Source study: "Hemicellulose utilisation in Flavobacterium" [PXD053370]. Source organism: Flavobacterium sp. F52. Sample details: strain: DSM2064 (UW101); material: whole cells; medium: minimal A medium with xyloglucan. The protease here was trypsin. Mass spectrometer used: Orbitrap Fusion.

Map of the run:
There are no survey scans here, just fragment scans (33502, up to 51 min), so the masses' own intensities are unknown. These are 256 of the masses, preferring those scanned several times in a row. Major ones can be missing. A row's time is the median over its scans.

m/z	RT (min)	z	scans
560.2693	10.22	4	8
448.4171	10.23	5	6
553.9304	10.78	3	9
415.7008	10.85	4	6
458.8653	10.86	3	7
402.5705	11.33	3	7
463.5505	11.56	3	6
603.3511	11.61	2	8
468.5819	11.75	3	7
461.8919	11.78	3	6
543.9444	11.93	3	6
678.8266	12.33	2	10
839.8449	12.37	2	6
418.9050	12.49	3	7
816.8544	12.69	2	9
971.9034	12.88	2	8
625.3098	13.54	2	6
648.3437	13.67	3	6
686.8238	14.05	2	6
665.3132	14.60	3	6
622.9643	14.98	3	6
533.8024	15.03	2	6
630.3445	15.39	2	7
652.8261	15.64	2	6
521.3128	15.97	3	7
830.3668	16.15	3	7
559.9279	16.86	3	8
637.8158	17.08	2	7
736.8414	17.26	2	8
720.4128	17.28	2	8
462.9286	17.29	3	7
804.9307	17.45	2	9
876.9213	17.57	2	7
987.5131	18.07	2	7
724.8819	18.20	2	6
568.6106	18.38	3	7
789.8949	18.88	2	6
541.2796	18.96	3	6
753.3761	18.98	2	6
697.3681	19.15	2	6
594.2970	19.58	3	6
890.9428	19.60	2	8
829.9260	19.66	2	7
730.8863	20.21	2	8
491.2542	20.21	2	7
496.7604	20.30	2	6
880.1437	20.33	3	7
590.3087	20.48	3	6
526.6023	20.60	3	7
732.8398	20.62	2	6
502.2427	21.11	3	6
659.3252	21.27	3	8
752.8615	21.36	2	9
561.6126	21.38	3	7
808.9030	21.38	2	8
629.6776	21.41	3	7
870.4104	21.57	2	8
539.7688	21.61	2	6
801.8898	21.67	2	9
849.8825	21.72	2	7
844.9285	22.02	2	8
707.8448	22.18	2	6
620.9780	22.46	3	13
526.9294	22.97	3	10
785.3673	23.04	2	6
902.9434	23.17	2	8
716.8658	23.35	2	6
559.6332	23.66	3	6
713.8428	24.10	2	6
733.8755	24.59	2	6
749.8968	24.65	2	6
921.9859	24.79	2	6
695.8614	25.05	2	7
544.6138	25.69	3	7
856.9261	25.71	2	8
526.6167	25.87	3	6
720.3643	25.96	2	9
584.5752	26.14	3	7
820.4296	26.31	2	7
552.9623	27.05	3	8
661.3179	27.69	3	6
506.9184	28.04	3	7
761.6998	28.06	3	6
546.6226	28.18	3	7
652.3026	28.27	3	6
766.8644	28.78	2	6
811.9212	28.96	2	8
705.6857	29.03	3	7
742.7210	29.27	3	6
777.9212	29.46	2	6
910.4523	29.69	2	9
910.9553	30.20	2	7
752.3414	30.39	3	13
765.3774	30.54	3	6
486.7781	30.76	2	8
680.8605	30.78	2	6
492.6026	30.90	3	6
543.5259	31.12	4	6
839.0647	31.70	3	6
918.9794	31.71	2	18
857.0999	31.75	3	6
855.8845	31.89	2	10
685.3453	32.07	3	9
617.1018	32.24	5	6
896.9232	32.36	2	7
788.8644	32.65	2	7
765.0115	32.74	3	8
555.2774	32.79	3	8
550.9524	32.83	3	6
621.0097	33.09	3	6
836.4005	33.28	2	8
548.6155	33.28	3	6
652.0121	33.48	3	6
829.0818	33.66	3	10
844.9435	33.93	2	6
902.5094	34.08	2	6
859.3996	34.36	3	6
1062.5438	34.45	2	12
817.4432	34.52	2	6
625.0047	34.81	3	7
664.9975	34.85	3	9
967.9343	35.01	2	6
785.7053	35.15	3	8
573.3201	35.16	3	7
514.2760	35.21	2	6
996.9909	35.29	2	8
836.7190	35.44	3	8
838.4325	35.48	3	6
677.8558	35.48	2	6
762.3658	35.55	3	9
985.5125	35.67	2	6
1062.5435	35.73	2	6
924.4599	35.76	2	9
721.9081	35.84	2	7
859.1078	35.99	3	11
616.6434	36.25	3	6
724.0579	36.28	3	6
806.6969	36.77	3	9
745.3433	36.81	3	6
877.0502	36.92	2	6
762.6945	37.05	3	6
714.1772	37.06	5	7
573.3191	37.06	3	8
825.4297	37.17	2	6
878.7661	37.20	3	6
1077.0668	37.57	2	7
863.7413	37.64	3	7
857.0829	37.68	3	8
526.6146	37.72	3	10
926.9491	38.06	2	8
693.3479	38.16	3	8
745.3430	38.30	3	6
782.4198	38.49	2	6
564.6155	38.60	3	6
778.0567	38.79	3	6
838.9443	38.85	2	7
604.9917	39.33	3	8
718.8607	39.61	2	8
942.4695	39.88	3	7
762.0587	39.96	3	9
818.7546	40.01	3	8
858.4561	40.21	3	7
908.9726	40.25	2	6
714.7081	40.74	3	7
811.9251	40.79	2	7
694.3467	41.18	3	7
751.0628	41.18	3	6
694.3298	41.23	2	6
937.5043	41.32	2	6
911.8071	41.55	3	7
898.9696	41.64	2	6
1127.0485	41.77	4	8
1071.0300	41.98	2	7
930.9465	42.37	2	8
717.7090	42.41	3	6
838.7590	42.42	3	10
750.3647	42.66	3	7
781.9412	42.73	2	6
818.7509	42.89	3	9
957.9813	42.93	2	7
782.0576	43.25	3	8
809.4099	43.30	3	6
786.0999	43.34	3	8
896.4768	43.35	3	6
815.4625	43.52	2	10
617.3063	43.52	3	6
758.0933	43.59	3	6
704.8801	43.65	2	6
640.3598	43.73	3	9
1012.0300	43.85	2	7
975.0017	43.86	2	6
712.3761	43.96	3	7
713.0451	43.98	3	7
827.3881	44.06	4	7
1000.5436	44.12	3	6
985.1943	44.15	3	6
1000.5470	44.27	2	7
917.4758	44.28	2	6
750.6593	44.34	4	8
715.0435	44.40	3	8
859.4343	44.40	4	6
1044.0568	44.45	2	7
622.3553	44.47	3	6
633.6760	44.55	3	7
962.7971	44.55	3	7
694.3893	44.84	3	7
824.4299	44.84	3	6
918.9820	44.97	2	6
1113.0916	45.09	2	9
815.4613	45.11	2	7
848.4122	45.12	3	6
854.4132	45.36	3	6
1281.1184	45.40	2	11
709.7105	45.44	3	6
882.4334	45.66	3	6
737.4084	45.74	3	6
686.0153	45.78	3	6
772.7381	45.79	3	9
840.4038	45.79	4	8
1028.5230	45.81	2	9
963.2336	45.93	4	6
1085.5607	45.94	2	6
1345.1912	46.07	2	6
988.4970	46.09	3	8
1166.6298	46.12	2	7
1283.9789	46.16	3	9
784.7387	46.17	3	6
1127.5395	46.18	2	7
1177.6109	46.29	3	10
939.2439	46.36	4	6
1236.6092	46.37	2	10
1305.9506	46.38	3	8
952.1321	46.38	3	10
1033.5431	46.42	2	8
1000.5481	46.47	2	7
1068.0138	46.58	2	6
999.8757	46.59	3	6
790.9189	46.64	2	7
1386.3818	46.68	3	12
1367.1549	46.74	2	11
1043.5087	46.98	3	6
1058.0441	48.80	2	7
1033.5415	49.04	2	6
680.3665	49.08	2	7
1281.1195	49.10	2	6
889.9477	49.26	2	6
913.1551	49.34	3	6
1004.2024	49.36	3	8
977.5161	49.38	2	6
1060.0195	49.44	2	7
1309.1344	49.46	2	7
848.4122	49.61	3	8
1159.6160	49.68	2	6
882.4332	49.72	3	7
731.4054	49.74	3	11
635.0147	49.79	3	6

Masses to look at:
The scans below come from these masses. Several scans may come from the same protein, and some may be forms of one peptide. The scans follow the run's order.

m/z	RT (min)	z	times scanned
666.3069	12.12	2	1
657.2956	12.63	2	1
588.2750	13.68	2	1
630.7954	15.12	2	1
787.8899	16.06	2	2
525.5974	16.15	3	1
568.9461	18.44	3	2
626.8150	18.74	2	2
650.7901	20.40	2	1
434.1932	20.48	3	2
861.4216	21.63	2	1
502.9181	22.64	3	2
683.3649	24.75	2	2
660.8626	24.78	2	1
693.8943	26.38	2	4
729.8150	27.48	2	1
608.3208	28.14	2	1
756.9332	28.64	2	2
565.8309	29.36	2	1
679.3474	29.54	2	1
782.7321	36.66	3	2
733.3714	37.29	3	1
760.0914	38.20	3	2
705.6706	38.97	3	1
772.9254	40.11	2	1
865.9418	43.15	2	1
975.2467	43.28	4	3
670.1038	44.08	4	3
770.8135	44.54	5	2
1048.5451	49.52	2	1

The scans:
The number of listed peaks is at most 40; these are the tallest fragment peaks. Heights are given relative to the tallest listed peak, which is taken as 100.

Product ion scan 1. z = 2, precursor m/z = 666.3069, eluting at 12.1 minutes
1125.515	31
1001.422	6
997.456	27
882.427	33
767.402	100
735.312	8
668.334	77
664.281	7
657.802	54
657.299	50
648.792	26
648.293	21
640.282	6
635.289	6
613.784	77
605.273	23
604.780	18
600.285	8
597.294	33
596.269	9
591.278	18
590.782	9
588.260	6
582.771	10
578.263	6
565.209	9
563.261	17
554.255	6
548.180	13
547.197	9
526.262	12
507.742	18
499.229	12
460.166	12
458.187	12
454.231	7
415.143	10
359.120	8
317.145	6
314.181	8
Best candidate: KNAPDAAVDDQTS (high)
Ions assigned: b3 = 314.181; y3-H2O = 317.145; int DDQ = 359.120; int PDAAV = 454.231; int VDDQ = 458.187; int DDQT = 460.166; b10++ = 499.229; b5 = 526.262; y5-H2O = 547.197; y5-NH3 = 548.180; b11-H2O++ = 554.255; b11++ = 563.261; y5 = 565.209; b6 = 597.294; b12-H2O++ = 604.780; b12-NH3++ = 605.273; b12++ = 613.784; p-H2O++ = 657.299; p-H2O++ M+1 = 657.802; y6 = 664.281; b7 = 668.334; y7 = 735.312; b8 = 767.402; b9 = 882.427; b10 = 997.456; b11 = 1125.515

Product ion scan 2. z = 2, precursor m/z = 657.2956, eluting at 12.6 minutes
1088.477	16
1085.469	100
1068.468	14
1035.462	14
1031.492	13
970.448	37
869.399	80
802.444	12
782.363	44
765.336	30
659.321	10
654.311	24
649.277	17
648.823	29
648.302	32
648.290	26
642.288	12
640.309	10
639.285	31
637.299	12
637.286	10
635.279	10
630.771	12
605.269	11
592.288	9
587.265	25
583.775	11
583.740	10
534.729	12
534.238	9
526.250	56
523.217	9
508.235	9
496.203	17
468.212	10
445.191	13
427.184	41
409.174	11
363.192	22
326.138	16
Best candidate: EVDTSQQYTDK (high)
Ions assigned: b3-H2O = 326.138; y3 = 363.192; b4-H2O = 427.184; b4 = 445.191; y4-H2O = 508.235; y4 = 526.250; y9-H2O++ = 534.238; y9-NH3++ = 534.729; y10-H2O++ = 583.775; y5-NH3 = 637.286; p-H2O++ = 648.290; y5 = 654.311; y6-NH3 = 765.336; y6 = 782.363; y7 = 869.399; y8 = 970.448; y9-NH3 = 1068.468; y9 = 1085.469

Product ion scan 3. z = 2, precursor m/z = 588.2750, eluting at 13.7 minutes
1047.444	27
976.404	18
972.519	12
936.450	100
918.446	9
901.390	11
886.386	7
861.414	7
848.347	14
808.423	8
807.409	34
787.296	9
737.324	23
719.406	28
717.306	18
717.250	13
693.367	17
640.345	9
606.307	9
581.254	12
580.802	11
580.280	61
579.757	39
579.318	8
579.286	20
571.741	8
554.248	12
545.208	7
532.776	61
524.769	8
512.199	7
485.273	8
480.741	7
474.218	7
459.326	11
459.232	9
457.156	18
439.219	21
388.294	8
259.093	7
Best candidate: KAQMYDYEK (high)
Ions assigned: y3 = 439.219; b4 = 459.232; y4 = 554.248; p-NH3++ = 579.757; y5 = 717.306; b6 = 737.324; y6 = 848.347; y7 = 976.404; y8 = 1047.444

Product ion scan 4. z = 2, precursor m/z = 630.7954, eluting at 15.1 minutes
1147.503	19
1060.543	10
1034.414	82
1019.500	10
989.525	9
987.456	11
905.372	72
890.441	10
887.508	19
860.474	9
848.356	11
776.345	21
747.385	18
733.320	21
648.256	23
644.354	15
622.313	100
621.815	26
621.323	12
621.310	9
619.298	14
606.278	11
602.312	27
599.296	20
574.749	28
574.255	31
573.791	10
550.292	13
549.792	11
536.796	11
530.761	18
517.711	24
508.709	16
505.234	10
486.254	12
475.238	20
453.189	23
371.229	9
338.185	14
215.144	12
Best candidate: ILEGDEEHYR (high)
Ions assigned: y2 = 338.185; y7++ = 453.189; y3 = 475.238; y8-H2O++ = 508.709; y8++ = 517.711; y9++ = 574.255; y5 = 733.320; y6 = 848.356; y7 = 905.372; y8 = 1034.414; y9 = 1147.503

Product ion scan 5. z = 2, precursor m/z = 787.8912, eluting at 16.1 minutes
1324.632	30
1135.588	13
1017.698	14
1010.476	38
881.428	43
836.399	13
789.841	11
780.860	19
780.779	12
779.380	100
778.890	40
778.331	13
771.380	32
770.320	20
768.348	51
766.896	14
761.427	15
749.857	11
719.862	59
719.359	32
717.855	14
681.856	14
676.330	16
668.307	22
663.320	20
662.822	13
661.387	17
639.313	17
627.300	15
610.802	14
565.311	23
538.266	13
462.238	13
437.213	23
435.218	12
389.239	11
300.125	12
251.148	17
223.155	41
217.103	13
Best candidate: HLADKEIETEAYR (high)
Ions assigned: a2 = 223.155; b2 = 251.148; b4 = 437.213; y4 = 538.266; b5 = 565.311; b11-NH3++ = 610.802; y10++ = 627.300; y5 = 639.313; y11++ = 662.822; y11++ M+1 = 663.320; b6-H2O = 676.330; y12++ = 719.359; y6 = 768.348; p-H2O++ = 778.890; p-NH3++ = 779.380; y7 = 881.428; y8 = 1010.476; y11 = 1324.632

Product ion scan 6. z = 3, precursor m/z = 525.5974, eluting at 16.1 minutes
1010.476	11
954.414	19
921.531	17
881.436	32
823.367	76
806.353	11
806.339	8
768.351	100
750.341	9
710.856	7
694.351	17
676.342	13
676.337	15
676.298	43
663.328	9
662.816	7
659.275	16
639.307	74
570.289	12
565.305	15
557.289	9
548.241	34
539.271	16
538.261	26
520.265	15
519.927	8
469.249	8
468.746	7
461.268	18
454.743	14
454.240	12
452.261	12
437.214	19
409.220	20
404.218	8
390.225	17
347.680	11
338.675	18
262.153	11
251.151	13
The same neutral mass as scan 5, at another charge and at about the same time. Shared peaks include that scan's b4, b5, y4, y5, y6, y7, y8 and y11++.
Best candidate: HLADKEIETEAYR (high)
Ions assigned: b2 = 251.151; b6-H2O++ = 338.675; b6++ = 347.680; b7++ = 404.218; y3 = 409.220; b4 = 437.214; b8++ = 468.746; b8++ M+1 = 469.249; p-NH3+++ = 519.927; y4 = 538.261; b5 = 565.305; y5 = 639.307; y11++ = 662.816; b6-H2O = 676.342; b6 = 694.351; y12-NH3++ = 710.856; y6-H2O = 750.341; y6 = 768.351; y7 = 881.436; y8 = 1010.476

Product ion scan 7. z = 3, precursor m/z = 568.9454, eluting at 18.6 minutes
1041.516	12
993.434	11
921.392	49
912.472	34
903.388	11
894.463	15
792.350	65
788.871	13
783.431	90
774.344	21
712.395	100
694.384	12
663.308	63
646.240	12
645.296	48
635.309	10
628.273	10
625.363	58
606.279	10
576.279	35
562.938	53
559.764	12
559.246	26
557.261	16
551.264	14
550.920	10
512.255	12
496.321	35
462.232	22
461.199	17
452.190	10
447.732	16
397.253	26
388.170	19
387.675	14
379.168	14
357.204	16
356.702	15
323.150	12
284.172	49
Best candidate: KEGFNSEEASEVIHK via the M+1 peak (fairly high)
Ions assigned: y2 = 284.172; b6-H2O++ = 323.150; y6++ = 356.702; y6++ M+1 = 357.204; b7-H2O++ = 387.675; b7-NH3++ = 388.170; y3 = 397.253; y8-H2O++ = 447.732; b8-H2O++ = 452.190; b8++ = 461.199; b4 = 462.232; y4 = 496.321; y9-H2O++ = 512.255; b5-NH3 = 559.246; p-NH3+++ = 562.938; b5 = 576.279; y5 = 625.363; a6 = 635.309; b6-H2O = 645.296; b6 = 663.308; y6-H2O = 694.384; y6 = 712.395; b7-H2O = 774.344; y7 = 783.431; b7 = 792.350; y8-H2O = 894.463; b8-H2O = 903.388; y8 = 912.472; b8 = 921.392; y9 = 1041.516

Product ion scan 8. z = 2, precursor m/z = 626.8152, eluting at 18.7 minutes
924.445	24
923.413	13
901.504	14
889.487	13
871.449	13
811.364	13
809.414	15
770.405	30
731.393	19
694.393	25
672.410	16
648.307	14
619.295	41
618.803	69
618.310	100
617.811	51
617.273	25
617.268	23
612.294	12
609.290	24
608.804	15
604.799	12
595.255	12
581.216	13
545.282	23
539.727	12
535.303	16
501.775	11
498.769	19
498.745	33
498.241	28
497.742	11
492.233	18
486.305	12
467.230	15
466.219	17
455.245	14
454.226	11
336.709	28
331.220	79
Best candidate: YSNTDILDRR (fairly high)
Ions assigned: y2 = 331.220; y5++ = 336.709; y9++ = 545.282; b5 = 581.216; p-H2O++ = 617.811; y5 = 672.410; y6-NH3 = 770.405; y7-NH3 = 871.449

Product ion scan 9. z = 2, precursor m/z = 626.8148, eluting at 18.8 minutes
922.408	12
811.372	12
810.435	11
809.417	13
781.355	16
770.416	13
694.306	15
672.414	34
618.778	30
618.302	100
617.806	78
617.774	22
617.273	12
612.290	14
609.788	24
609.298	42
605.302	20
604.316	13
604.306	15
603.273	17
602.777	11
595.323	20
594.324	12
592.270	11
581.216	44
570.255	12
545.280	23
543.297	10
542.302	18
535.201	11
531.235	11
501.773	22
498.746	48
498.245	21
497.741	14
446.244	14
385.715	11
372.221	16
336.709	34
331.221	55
Same precursor as scan 8 and at about the same time. Recurring here: scan 8's b5, y2, y5, y5++ and y9++.
Best candidate: YSNTDILDRR (high)
Ions assigned: y2 = 331.221; y5++ = 336.709; y6-NH3++ = 385.715; y3 = 446.244; y8++ = 501.773; b9-NH3++ = 531.235; y4-NH3 = 542.302; y9++ = 545.280; b5 = 581.216; p-H2O++ = 617.806; p-NH3++ = 618.302; y5 = 672.414; b6 = 694.306; y6-NH3 = 770.416; b8 = 922.408

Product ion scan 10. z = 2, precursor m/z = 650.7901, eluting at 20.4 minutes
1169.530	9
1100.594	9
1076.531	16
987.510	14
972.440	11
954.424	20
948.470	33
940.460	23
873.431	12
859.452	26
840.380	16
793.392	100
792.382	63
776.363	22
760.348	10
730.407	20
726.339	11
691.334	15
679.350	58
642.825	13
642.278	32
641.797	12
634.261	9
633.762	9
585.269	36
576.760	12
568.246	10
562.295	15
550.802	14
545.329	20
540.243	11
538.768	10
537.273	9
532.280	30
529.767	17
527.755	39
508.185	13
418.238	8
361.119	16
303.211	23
Best candidate: MDNFNFNDKR (high)
Ions assigned: y2 = 303.211; b3 = 361.119; y3 = 418.238; b4 = 508.185; y8++ = 527.755; y4 = 532.280; y9-NH3++ = 576.760; y9++ = 585.269; p-NH3++ = 642.278; y5 = 679.350; y6-NH3 = 776.363; y6 = 793.392; y7 = 940.460; y9 = 1169.530

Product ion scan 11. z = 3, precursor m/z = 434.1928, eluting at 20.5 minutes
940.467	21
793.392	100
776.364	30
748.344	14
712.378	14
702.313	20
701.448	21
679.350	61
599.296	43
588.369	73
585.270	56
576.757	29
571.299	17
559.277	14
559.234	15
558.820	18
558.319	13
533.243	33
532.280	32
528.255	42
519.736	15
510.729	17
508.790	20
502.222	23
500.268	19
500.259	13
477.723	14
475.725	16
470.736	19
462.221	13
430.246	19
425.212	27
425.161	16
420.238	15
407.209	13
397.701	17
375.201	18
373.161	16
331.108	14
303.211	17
Same neutral mass as scan 10, in a different charge state and at about the same time. Shared peaks include scan 10's y2, y4, y5, y6, y7 and y9++.
Best candidate: MDNFNFNDKR (high)
Ions assigned: y2 = 303.211; y7-NH3++ = 462.221; y7++ = 470.736; y4 = 532.280; y9-NH3++ = 576.757; y9++ = 585.270; y5 = 679.350; y6-NH3 = 776.364; y6 = 793.392; y7 = 940.467

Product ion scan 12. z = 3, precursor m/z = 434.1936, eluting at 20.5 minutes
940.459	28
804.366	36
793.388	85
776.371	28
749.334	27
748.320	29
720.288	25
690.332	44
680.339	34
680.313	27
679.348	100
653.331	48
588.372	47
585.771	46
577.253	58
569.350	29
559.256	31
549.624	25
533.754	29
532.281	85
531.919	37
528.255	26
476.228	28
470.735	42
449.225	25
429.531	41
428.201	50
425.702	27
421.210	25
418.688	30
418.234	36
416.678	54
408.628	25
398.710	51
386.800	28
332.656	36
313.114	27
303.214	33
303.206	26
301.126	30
Same precursor as scan 11 and at about the same time. Recurring here: that scan's y2, y4, y5, y6, y7 and y7++.
Best candidate: MDNFNFNDKR (high)
Ions assigned: y2 = 303.214; y3 = 418.234; y7++ = 470.735; y4 = 532.281; y5 = 679.348; y6-NH3 = 776.371; y6 = 793.388; y7 = 940.459

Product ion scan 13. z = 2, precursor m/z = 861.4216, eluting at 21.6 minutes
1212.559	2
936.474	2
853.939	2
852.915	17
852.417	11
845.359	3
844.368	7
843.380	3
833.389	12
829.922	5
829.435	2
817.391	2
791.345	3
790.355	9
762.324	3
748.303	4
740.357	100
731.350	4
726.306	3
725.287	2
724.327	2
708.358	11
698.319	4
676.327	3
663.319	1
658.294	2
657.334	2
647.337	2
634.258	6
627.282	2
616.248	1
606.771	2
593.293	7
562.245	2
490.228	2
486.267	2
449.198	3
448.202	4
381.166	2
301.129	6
Best candidate: EIPGIM[Oxidation]EGTGKPEYGK (fairly high)
Ions assigned: y5 = 593.293; y11++ = 606.771; b6 = 657.334; y12++ = 663.319; y14-CH4SO++ = 708.358; y14-H2O++ = 731.350; y14++ = 740.357; b8 = 843.380; p-H2O++ = 852.417; p-NH3++ = 852.915; y9 = 936.474; y11 = 1212.559

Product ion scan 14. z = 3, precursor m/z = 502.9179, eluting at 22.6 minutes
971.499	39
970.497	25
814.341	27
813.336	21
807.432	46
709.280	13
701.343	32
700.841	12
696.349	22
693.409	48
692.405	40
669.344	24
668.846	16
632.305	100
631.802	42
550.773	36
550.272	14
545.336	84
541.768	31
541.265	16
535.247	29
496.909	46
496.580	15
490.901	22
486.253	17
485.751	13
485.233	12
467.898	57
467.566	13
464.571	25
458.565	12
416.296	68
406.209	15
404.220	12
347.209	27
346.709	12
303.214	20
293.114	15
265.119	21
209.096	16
Best candidate: unassigned

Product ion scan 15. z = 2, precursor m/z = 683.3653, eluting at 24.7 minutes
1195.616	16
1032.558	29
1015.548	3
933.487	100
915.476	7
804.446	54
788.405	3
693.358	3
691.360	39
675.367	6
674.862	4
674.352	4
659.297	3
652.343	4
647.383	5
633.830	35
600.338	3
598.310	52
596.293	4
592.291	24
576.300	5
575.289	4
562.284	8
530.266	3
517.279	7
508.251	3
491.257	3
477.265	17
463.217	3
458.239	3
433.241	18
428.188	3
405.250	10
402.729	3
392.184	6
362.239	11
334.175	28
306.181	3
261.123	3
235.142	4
Best candidate: VAYVELVDDSKK (high)
Ions assigned: a3 = 306.181; b3 = 334.175; y3 = 362.239; y7++ = 402.729; a4 = 405.250; b4 = 433.241; y8-H2O++ = 458.239; int AYVE = 463.217; y4 = 477.265; b5 = 562.284; y5 = 592.291; y10++ = 598.310; y11++ = 633.830; b6 = 675.367; y6 = 691.360; y7 = 804.446; y8-H2O = 915.476; y8 = 933.487; y9 = 1032.558; y10 = 1195.616

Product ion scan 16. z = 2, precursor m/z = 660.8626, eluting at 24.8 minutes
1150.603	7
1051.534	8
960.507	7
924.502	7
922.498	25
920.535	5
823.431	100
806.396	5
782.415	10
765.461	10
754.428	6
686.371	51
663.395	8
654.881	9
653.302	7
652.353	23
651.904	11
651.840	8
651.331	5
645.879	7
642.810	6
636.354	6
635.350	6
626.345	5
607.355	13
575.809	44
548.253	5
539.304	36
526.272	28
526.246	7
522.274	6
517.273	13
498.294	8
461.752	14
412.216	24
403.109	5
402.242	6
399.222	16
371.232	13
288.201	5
Best candidate: GLVEVHFHNLR (high)
Ions assigned: y2 = 288.201; b4 = 399.222; y3 = 402.242; y6++ = 412.216; y7++ = 461.752; b5 = 498.294; y4-NH3 = 522.274; y8++ = 526.272; y4 = 539.304; y9++ = 575.809; a6 = 607.355; b6 = 635.350; p-NH3++ = 652.353; y5 = 686.371; b7 = 782.415; y6-NH3 = 806.396; y6 = 823.431; y7 = 922.498; y8 = 1051.534; y9 = 1150.603

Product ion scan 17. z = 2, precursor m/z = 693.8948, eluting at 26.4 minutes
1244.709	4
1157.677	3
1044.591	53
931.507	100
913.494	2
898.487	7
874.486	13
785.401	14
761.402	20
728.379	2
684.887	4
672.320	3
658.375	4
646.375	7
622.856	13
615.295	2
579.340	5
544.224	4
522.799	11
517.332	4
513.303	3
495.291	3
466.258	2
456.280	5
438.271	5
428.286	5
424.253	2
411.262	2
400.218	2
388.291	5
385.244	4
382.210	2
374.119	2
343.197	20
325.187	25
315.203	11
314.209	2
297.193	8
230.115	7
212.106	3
Best candidate: AASIIGIDEEKIK (high)
Ions assigned: b3-H2O = 212.106; b3 = 230.115; int SII = 314.209; a4 = 315.203; b4-H2O = 325.187; b4 = 343.197; int DEE = 374.119; int ASII = 385.244; y3 = 388.291; a5 = 428.286; b5-H2O = 438.271; b5 = 456.280; y8++ = 466.258; b6-H2O = 495.291; b6 = 513.303; y4 = 517.332; y9++ = 522.799; y10++ = 579.340; y11++ = 622.856; y5 = 646.375; y12++ = 658.375; p-H2O++ = 684.887; y6 = 761.402; y7 = 874.486; y8-H2O = 913.494; y8 = 931.507; y9 = 1044.591; y10 = 1157.677; y11 = 1244.709

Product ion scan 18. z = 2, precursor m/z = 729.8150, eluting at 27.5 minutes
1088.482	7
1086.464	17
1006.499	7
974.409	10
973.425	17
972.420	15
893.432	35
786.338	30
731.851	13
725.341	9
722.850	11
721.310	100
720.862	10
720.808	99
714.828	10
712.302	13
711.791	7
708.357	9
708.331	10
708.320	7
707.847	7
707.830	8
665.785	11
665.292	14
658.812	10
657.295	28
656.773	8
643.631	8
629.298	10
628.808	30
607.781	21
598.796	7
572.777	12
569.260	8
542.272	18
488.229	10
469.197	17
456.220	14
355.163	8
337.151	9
Best candidate: EDKNWEDFYGR (high)
Ions assigned: b5++ = 337.151; b3-H2O = 355.163; b4-H2O = 469.197; y4 = 542.272; y9++ = 607.781; y10-NH3++ = 656.773; y5 = 657.295; y10++ = 665.292; p-H2O++ = 720.808; p-NH3++ = 721.310; y6 = 786.338; y7 = 972.420; y7 M+1 = 973.425; y8 = 1086.464

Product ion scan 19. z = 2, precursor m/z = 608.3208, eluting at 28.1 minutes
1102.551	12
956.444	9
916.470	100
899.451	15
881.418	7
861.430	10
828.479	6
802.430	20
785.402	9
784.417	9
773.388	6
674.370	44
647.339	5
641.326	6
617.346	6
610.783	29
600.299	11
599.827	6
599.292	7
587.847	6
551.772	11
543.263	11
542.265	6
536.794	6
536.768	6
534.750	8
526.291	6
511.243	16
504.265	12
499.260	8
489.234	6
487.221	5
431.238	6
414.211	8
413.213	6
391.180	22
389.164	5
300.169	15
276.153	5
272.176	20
Best candidate: IWNQGLIDEK (high)
Ions assigned: a2 = 272.176; y2 = 276.153; b2 = 300.169; y3 = 391.180; int NQGL = 413.213; b3 = 414.211; y4 = 504.265; b4 = 542.265; y9-NH3++ = 543.263; y9++ = 551.772; b5 = 599.292; y5 = 617.346; y6 = 674.370; y7-H2O = 784.417; y7-NH3 = 785.402; y7 = 802.430; y8-NH3 = 899.451; y8 = 916.470; y9 = 1102.551

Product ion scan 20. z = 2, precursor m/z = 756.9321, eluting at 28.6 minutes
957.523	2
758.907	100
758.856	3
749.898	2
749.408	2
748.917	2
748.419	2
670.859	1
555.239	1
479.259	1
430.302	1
Best candidate: RVPGVGQVQIFGQK (low)
Ions assigned: y4 = 479.259; p-NH3++ = 748.419; p-NH3++ M+1 = 748.917

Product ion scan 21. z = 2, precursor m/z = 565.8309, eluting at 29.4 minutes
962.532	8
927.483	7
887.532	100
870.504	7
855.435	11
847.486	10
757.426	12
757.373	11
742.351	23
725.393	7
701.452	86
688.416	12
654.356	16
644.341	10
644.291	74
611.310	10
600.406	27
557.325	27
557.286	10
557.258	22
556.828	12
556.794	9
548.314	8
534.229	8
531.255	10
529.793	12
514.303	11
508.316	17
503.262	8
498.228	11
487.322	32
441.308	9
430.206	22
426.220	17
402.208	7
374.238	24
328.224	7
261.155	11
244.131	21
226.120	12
Best candidate: DKWTIIINK (high)
Ions assigned: b2-H2O = 226.120; b2 = 244.131; y2 = 261.155; int TII = 328.224; y3 = 374.238; a3 = 402.208; b3 = 430.206; int TIII = 441.308; y4 = 487.322; a4 = 503.262; y8++ = 508.316; int WTII = 514.303; b4 = 531.255; p-H2O++ = 556.828; p-NH3++ = 557.325; y5 = 600.406; b5 = 644.341; y6 = 701.452; b6 = 757.426; b7 = 870.504; y7 = 887.532

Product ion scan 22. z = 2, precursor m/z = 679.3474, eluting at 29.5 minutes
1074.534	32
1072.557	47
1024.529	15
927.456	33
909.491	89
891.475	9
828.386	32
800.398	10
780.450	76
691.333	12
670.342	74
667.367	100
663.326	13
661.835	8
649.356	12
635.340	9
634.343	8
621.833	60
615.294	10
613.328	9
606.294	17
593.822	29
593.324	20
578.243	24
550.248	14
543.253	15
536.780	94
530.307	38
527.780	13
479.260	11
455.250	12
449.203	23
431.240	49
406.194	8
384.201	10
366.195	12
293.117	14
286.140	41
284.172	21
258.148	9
Best candidate: DGLYELHVFHK (high)
Ions assigned: a3 = 258.148; y2 = 284.172; b3 = 286.140; int HVF = 384.201; int LYE = 406.194; y3 = 431.240; b4 = 449.203; y7++ = 455.250; int ELHV = 479.260; y8-H2O++ = 527.780; y4 = 530.307; y8++ = 536.780; int YELH = 543.253; a5 = 550.248; b5 = 578.243; y9++ = 593.324; y9++ M+1 = 593.822; b10++ = 606.294; y10-NH3++ = 613.328; y10++ = 621.833; y5 = 667.367; p-H2O++ = 670.342; b6 = 691.333; y6 = 780.450; a7 = 800.398; b7 = 828.386; y7-H2O = 891.475; y7 = 909.491; b8 = 927.456; y8 = 1072.557; b9 = 1074.534

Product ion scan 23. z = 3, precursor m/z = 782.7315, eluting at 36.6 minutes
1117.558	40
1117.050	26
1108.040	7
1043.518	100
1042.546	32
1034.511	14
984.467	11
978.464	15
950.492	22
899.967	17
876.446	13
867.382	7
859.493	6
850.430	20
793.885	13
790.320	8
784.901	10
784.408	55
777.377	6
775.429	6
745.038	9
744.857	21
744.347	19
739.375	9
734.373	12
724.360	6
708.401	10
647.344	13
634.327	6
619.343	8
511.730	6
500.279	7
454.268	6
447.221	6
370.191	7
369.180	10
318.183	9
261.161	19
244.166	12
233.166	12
Best candidate: LFGETVIVGSSKDDNYTYIPK (high)
Ions assigned: a2 = 233.166; y2 = 244.166; b2 = 261.161; b3 = 318.183; b4 = 447.221; a6 = 619.343; b6 = 647.344; y13++ = 744.347; y20+++ = 745.038; y6 = 784.408; y14++ = 793.885; y15++ = 850.430; b8 = 859.493; y16++ = 899.967; y17++ = 950.492; y19-H2O++ = 1034.511; y19++ = 1043.518; y20-H2O++ = 1108.040; y20++ = 1117.050; y20++ M+1 = 1117.558

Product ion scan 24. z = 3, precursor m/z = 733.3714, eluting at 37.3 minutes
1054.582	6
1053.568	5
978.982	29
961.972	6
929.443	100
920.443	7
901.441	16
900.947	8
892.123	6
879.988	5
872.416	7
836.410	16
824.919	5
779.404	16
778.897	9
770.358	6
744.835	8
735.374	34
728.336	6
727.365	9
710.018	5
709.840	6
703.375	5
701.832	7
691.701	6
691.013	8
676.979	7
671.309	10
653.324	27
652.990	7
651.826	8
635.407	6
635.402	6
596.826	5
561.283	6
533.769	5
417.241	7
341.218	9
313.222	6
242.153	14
Best candidate: AGLVGEDGATHHGVFDIAYLR (fairly high)
Ions assigned: b3 = 242.153; a4 = 313.222; b4 = 341.218; y18+++ = 652.990; p-H2O+++ = 727.365; b9 = 770.358; y14++ = 778.897; y14++ M+1 = 779.404; y15++ = 836.410; y16++ = 900.947; y16++ M+1 = 901.441; y17-H2O++ = 920.443; y17++ = 929.443; y18++ = 978.982; y9 = 1053.568

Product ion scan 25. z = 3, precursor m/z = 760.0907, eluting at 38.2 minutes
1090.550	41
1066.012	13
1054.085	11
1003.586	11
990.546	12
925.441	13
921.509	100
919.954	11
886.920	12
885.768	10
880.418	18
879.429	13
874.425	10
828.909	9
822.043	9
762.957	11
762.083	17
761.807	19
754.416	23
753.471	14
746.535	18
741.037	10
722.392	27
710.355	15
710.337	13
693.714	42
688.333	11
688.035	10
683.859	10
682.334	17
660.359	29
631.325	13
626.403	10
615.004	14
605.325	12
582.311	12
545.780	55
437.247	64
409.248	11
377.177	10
Best candidate: ISVHPIVLGSGKPLFENLSDR (fairly high)
Ions assigned: y3 = 377.177; b4 = 437.247; y9++ = 545.780; y18+++ = 660.359; y13++ = 710.355; y20+++ = 722.392; p-NH3+++ = 754.416; y7 = 880.418; y17++ = 921.509; b10 = 1003.586; y9 = 1090.550

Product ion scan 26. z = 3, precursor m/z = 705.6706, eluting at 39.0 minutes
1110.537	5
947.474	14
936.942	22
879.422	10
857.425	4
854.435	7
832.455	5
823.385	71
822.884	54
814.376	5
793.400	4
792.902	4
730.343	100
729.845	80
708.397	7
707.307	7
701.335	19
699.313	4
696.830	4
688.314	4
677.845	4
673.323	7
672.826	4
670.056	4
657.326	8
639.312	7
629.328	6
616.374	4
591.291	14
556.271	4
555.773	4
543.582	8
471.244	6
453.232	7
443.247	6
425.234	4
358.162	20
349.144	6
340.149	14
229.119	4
Best candidate: ELDLWGGYAYDESKDVVR (high)
Ions assigned: int LD = 229.119; b3-H2O = 340.149; b3 = 358.162; a4 = 443.247; b4-H2O = 453.232; b4 = 471.244; y9++ = 555.773; y9++ M+1 = 556.271; y10++ = 591.291; y5 = 616.374; a5 = 629.328; b5-H2O = 639.312; b5 = 657.326; y11++ = 672.826; y12++ = 701.335; y13++ = 729.845; y13++ M+1 = 730.343; b14++ = 814.376; y14++ = 822.884; y14++ M+1 = 823.385; y7 = 832.455; y15++ = 879.422; y16++ = 936.942; y8 = 947.474; y9 = 1110.537

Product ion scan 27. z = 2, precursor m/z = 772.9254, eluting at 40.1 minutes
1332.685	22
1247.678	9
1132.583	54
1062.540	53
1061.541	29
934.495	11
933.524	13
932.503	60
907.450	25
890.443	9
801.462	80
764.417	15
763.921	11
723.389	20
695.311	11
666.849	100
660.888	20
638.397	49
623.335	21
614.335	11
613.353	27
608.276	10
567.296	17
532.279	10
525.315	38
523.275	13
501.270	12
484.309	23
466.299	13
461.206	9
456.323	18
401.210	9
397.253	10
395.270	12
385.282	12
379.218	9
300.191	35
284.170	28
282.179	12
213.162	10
Best candidate: VISLAEMYIQIHK (high)
Ions assigned: b2 = 213.162; b3-H2O = 282.179; y2 = 284.170; b3 = 300.191; b4-H2O = 395.270; y3 = 397.253; b5-H2O = 466.299; b5 = 484.309; y4 = 525.315; b6 = 613.353; y10-H2O++ = 614.335; y10++ = 623.335; y5 = 638.397; y11++ = 666.849; y12++ = 723.389; p-H2O++ = 763.921; p-NH3++ = 764.417; y6 = 801.462; b8 = 907.450; y7 = 932.503; y8 = 1061.541; y9 = 1132.583; y11 = 1332.685

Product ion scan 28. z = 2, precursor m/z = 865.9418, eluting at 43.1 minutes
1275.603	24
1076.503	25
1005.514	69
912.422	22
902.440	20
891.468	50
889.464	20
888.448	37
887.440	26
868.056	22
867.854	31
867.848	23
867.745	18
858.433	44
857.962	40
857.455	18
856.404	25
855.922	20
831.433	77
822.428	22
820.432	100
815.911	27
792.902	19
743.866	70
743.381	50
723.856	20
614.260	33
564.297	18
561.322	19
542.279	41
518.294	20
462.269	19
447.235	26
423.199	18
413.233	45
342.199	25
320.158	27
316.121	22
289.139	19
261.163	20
Best candidate: DILAEINMPSEIVMR (fairly high)
Ions assigned: b3 = 342.199; b4 = 413.233; b5 = 542.279; y13-NH3++ = 743.381; y7 = 831.433; y9 = 1076.503

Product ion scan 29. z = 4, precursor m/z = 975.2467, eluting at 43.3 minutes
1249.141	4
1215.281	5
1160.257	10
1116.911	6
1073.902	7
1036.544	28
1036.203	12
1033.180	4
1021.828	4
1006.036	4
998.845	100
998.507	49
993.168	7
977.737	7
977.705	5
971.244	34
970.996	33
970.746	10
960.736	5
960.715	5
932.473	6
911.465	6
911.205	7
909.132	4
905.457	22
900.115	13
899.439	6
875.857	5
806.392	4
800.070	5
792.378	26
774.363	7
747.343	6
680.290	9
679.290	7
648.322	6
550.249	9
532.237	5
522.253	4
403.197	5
Best candidate: VGTYEELIPTADLVC[Carbamidomethyl]NLTPDKQHTSVVNAIMPLMK (low)
Ions assigned: b4-H2O = 403.197; a5 = 522.253; b5-H2O = 532.237; b5 = 550.249; b6 = 679.290; b7-H2O = 774.363; b7 = 792.378; b24+++ = 899.439; b8 = 905.457; y25+++ = 932.473; p-H2O++++ = 970.746; p-NH3++++ = 970.996; p-NH3++++ M+1 = 971.244; y27+++ = 998.507; y27+++ M+1 = 998.845; y28+++ = 1036.203; y28+++ M+1 = 1036.544; y29+++ = 1073.902; y30+++ = 1116.911

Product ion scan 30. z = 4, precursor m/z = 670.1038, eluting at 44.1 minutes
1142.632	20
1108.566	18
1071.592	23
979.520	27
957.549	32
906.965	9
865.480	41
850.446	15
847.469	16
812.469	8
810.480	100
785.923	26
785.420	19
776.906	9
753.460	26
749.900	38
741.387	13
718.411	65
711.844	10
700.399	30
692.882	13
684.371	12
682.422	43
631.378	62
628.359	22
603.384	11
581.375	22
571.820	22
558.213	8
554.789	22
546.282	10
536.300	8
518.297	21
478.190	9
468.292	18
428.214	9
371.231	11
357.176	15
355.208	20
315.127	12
Best candidate: KIEFLSFNEANELANFGATILHAK (high)
Ions assigned: int NEA = 315.127; y3 = 355.208; int NEL = 357.176; b3 = 371.231; int ANEL = 428.214; y4 = 468.292; int SFNE = 478.190; b4 = 518.297; y10++ = 536.300; b9++ = 554.789; y11++ = 571.820; y5 = 581.375; a5 = 603.384; y12++ = 628.359; b5 = 631.378; y6 = 682.422; y13-NH3++ = 684.371; y13++ = 692.882; b6-H2O = 700.399; b12++ = 711.844; b6 = 718.411; y14-NH3++ = 741.387; y14++ = 749.900; y7 = 753.460; y15-NH3++ = 776.906; y15++ = 785.420; y15++ M+1 = 785.923; y8 = 810.480; b7-H2O = 847.469; b7 = 865.480; y17++ = 906.965; y9 = 957.549; b8 = 979.520; y10 = 1071.592; b9 = 1108.566; y11 = 1142.632

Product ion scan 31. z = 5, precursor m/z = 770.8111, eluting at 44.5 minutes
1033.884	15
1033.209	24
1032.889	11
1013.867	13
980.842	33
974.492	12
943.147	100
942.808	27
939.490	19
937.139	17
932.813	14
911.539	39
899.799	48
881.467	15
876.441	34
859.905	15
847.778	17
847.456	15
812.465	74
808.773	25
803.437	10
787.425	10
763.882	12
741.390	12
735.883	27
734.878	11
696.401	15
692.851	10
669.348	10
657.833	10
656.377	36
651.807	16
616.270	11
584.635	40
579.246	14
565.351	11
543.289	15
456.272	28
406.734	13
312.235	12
Best candidate: LPAFNIVGVLEGTDPVLKNEYVVLSAHYDHIGIEK (fairly high)
Ions assigned: b5 = 543.289; b6 = 656.377; y6 = 696.401; y13++ = 741.390; y21+++ = 808.773; b8 = 812.465; y24+++ = 899.799; b9 = 911.539; y25+++ = 942.808; y8 = 974.492; b28+++ = 1013.867

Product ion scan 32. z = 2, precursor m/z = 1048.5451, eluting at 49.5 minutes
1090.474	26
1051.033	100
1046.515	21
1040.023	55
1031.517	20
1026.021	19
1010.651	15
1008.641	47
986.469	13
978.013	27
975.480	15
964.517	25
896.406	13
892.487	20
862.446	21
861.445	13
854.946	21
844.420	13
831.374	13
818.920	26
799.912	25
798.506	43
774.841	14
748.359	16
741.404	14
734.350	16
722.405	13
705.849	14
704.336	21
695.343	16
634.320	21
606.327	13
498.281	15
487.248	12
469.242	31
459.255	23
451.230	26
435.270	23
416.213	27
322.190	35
Best candidate: AATGSVFNLNASATENLIFR (high)
Ions assigned: y2 = 322.190; y3 = 435.270; a6 = 459.255; b6-H2O = 469.242; b6 = 487.248; b7 = 634.320; b8 = 748.359; b9-NH3 = 844.420; y15++ = 854.946; b9 = 861.445; y7 = 892.487; b10 = 975.480; p-NH3++ = 1040.023; b11 = 1046.515

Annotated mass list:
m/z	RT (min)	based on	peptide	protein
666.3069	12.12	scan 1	KNAPDAAVDDQTS	-
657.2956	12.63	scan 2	EVDTSQQYTDK	-
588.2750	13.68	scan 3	KAQMYDYEK	-
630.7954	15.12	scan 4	ILEGDEEHYR	rsgA
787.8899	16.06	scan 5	HLADKEIETEAYR	-
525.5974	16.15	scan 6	HLADKEIETEAYR	-
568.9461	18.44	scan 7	KEGFNSEEASEVIHK via the M+1 peak	exbB
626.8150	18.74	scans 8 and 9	YSNTDILDRR	-
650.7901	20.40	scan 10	MDNFNFNDKR	-
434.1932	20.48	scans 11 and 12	MDNFNFNDKR	-
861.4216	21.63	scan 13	EIPGIM[Oxidation]EGTGKPEYGK	-
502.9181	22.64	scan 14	unassigned	-
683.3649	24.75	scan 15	VAYVELVDDSKK	-
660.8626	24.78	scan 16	GLVEVHFHNLR	trmD
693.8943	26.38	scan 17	AASIIGIDEEKIK	-
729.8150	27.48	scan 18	EDKNWEDFYGR	-
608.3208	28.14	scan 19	IWNQGLIDEK	-
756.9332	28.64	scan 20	RVPGVGQVQIFGQK (uncertain)	-
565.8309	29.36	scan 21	DKWTIIINK	Asparagine synthetase B (A0A444VV85)
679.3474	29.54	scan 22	DGLYELHVFHK	-
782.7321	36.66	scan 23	LFGETVIVGSSKDDNYTYIPK	-
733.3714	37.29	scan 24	AGLVGEDGATHHGVFDIAYLR	dxs
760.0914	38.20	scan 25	ISVHPIVLGSGKPLFENLSDR	-
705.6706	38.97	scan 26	ELDLWGGYAYDESKDVVR	Asparagine synthetase B (A0A444VV85)
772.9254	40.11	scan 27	VISLAEMYIQIHK	-
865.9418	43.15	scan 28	DILAEINMPSEIVMR	-
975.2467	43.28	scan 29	VGTYEELIPTADLVC[Carbamidomethyl]NLTPDKQHTSVVNAIMPLMK (uncertain)	-
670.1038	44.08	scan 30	KIEFLSFNEANELANFGATILHAK	-
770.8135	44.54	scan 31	LPAFNIVGVLEGTDPVLKNEYVVLSAHYDHIGIEK	-
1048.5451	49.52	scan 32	AATGSVFNLNASATENLIFR	-

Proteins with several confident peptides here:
- Scans 21 and 26: 2 peptides of Asparagine synthetase B (NU08_3385, A0A444VV85, Flavobacterium anhuiense). These scans cover residues 117-143 of its 187 residues.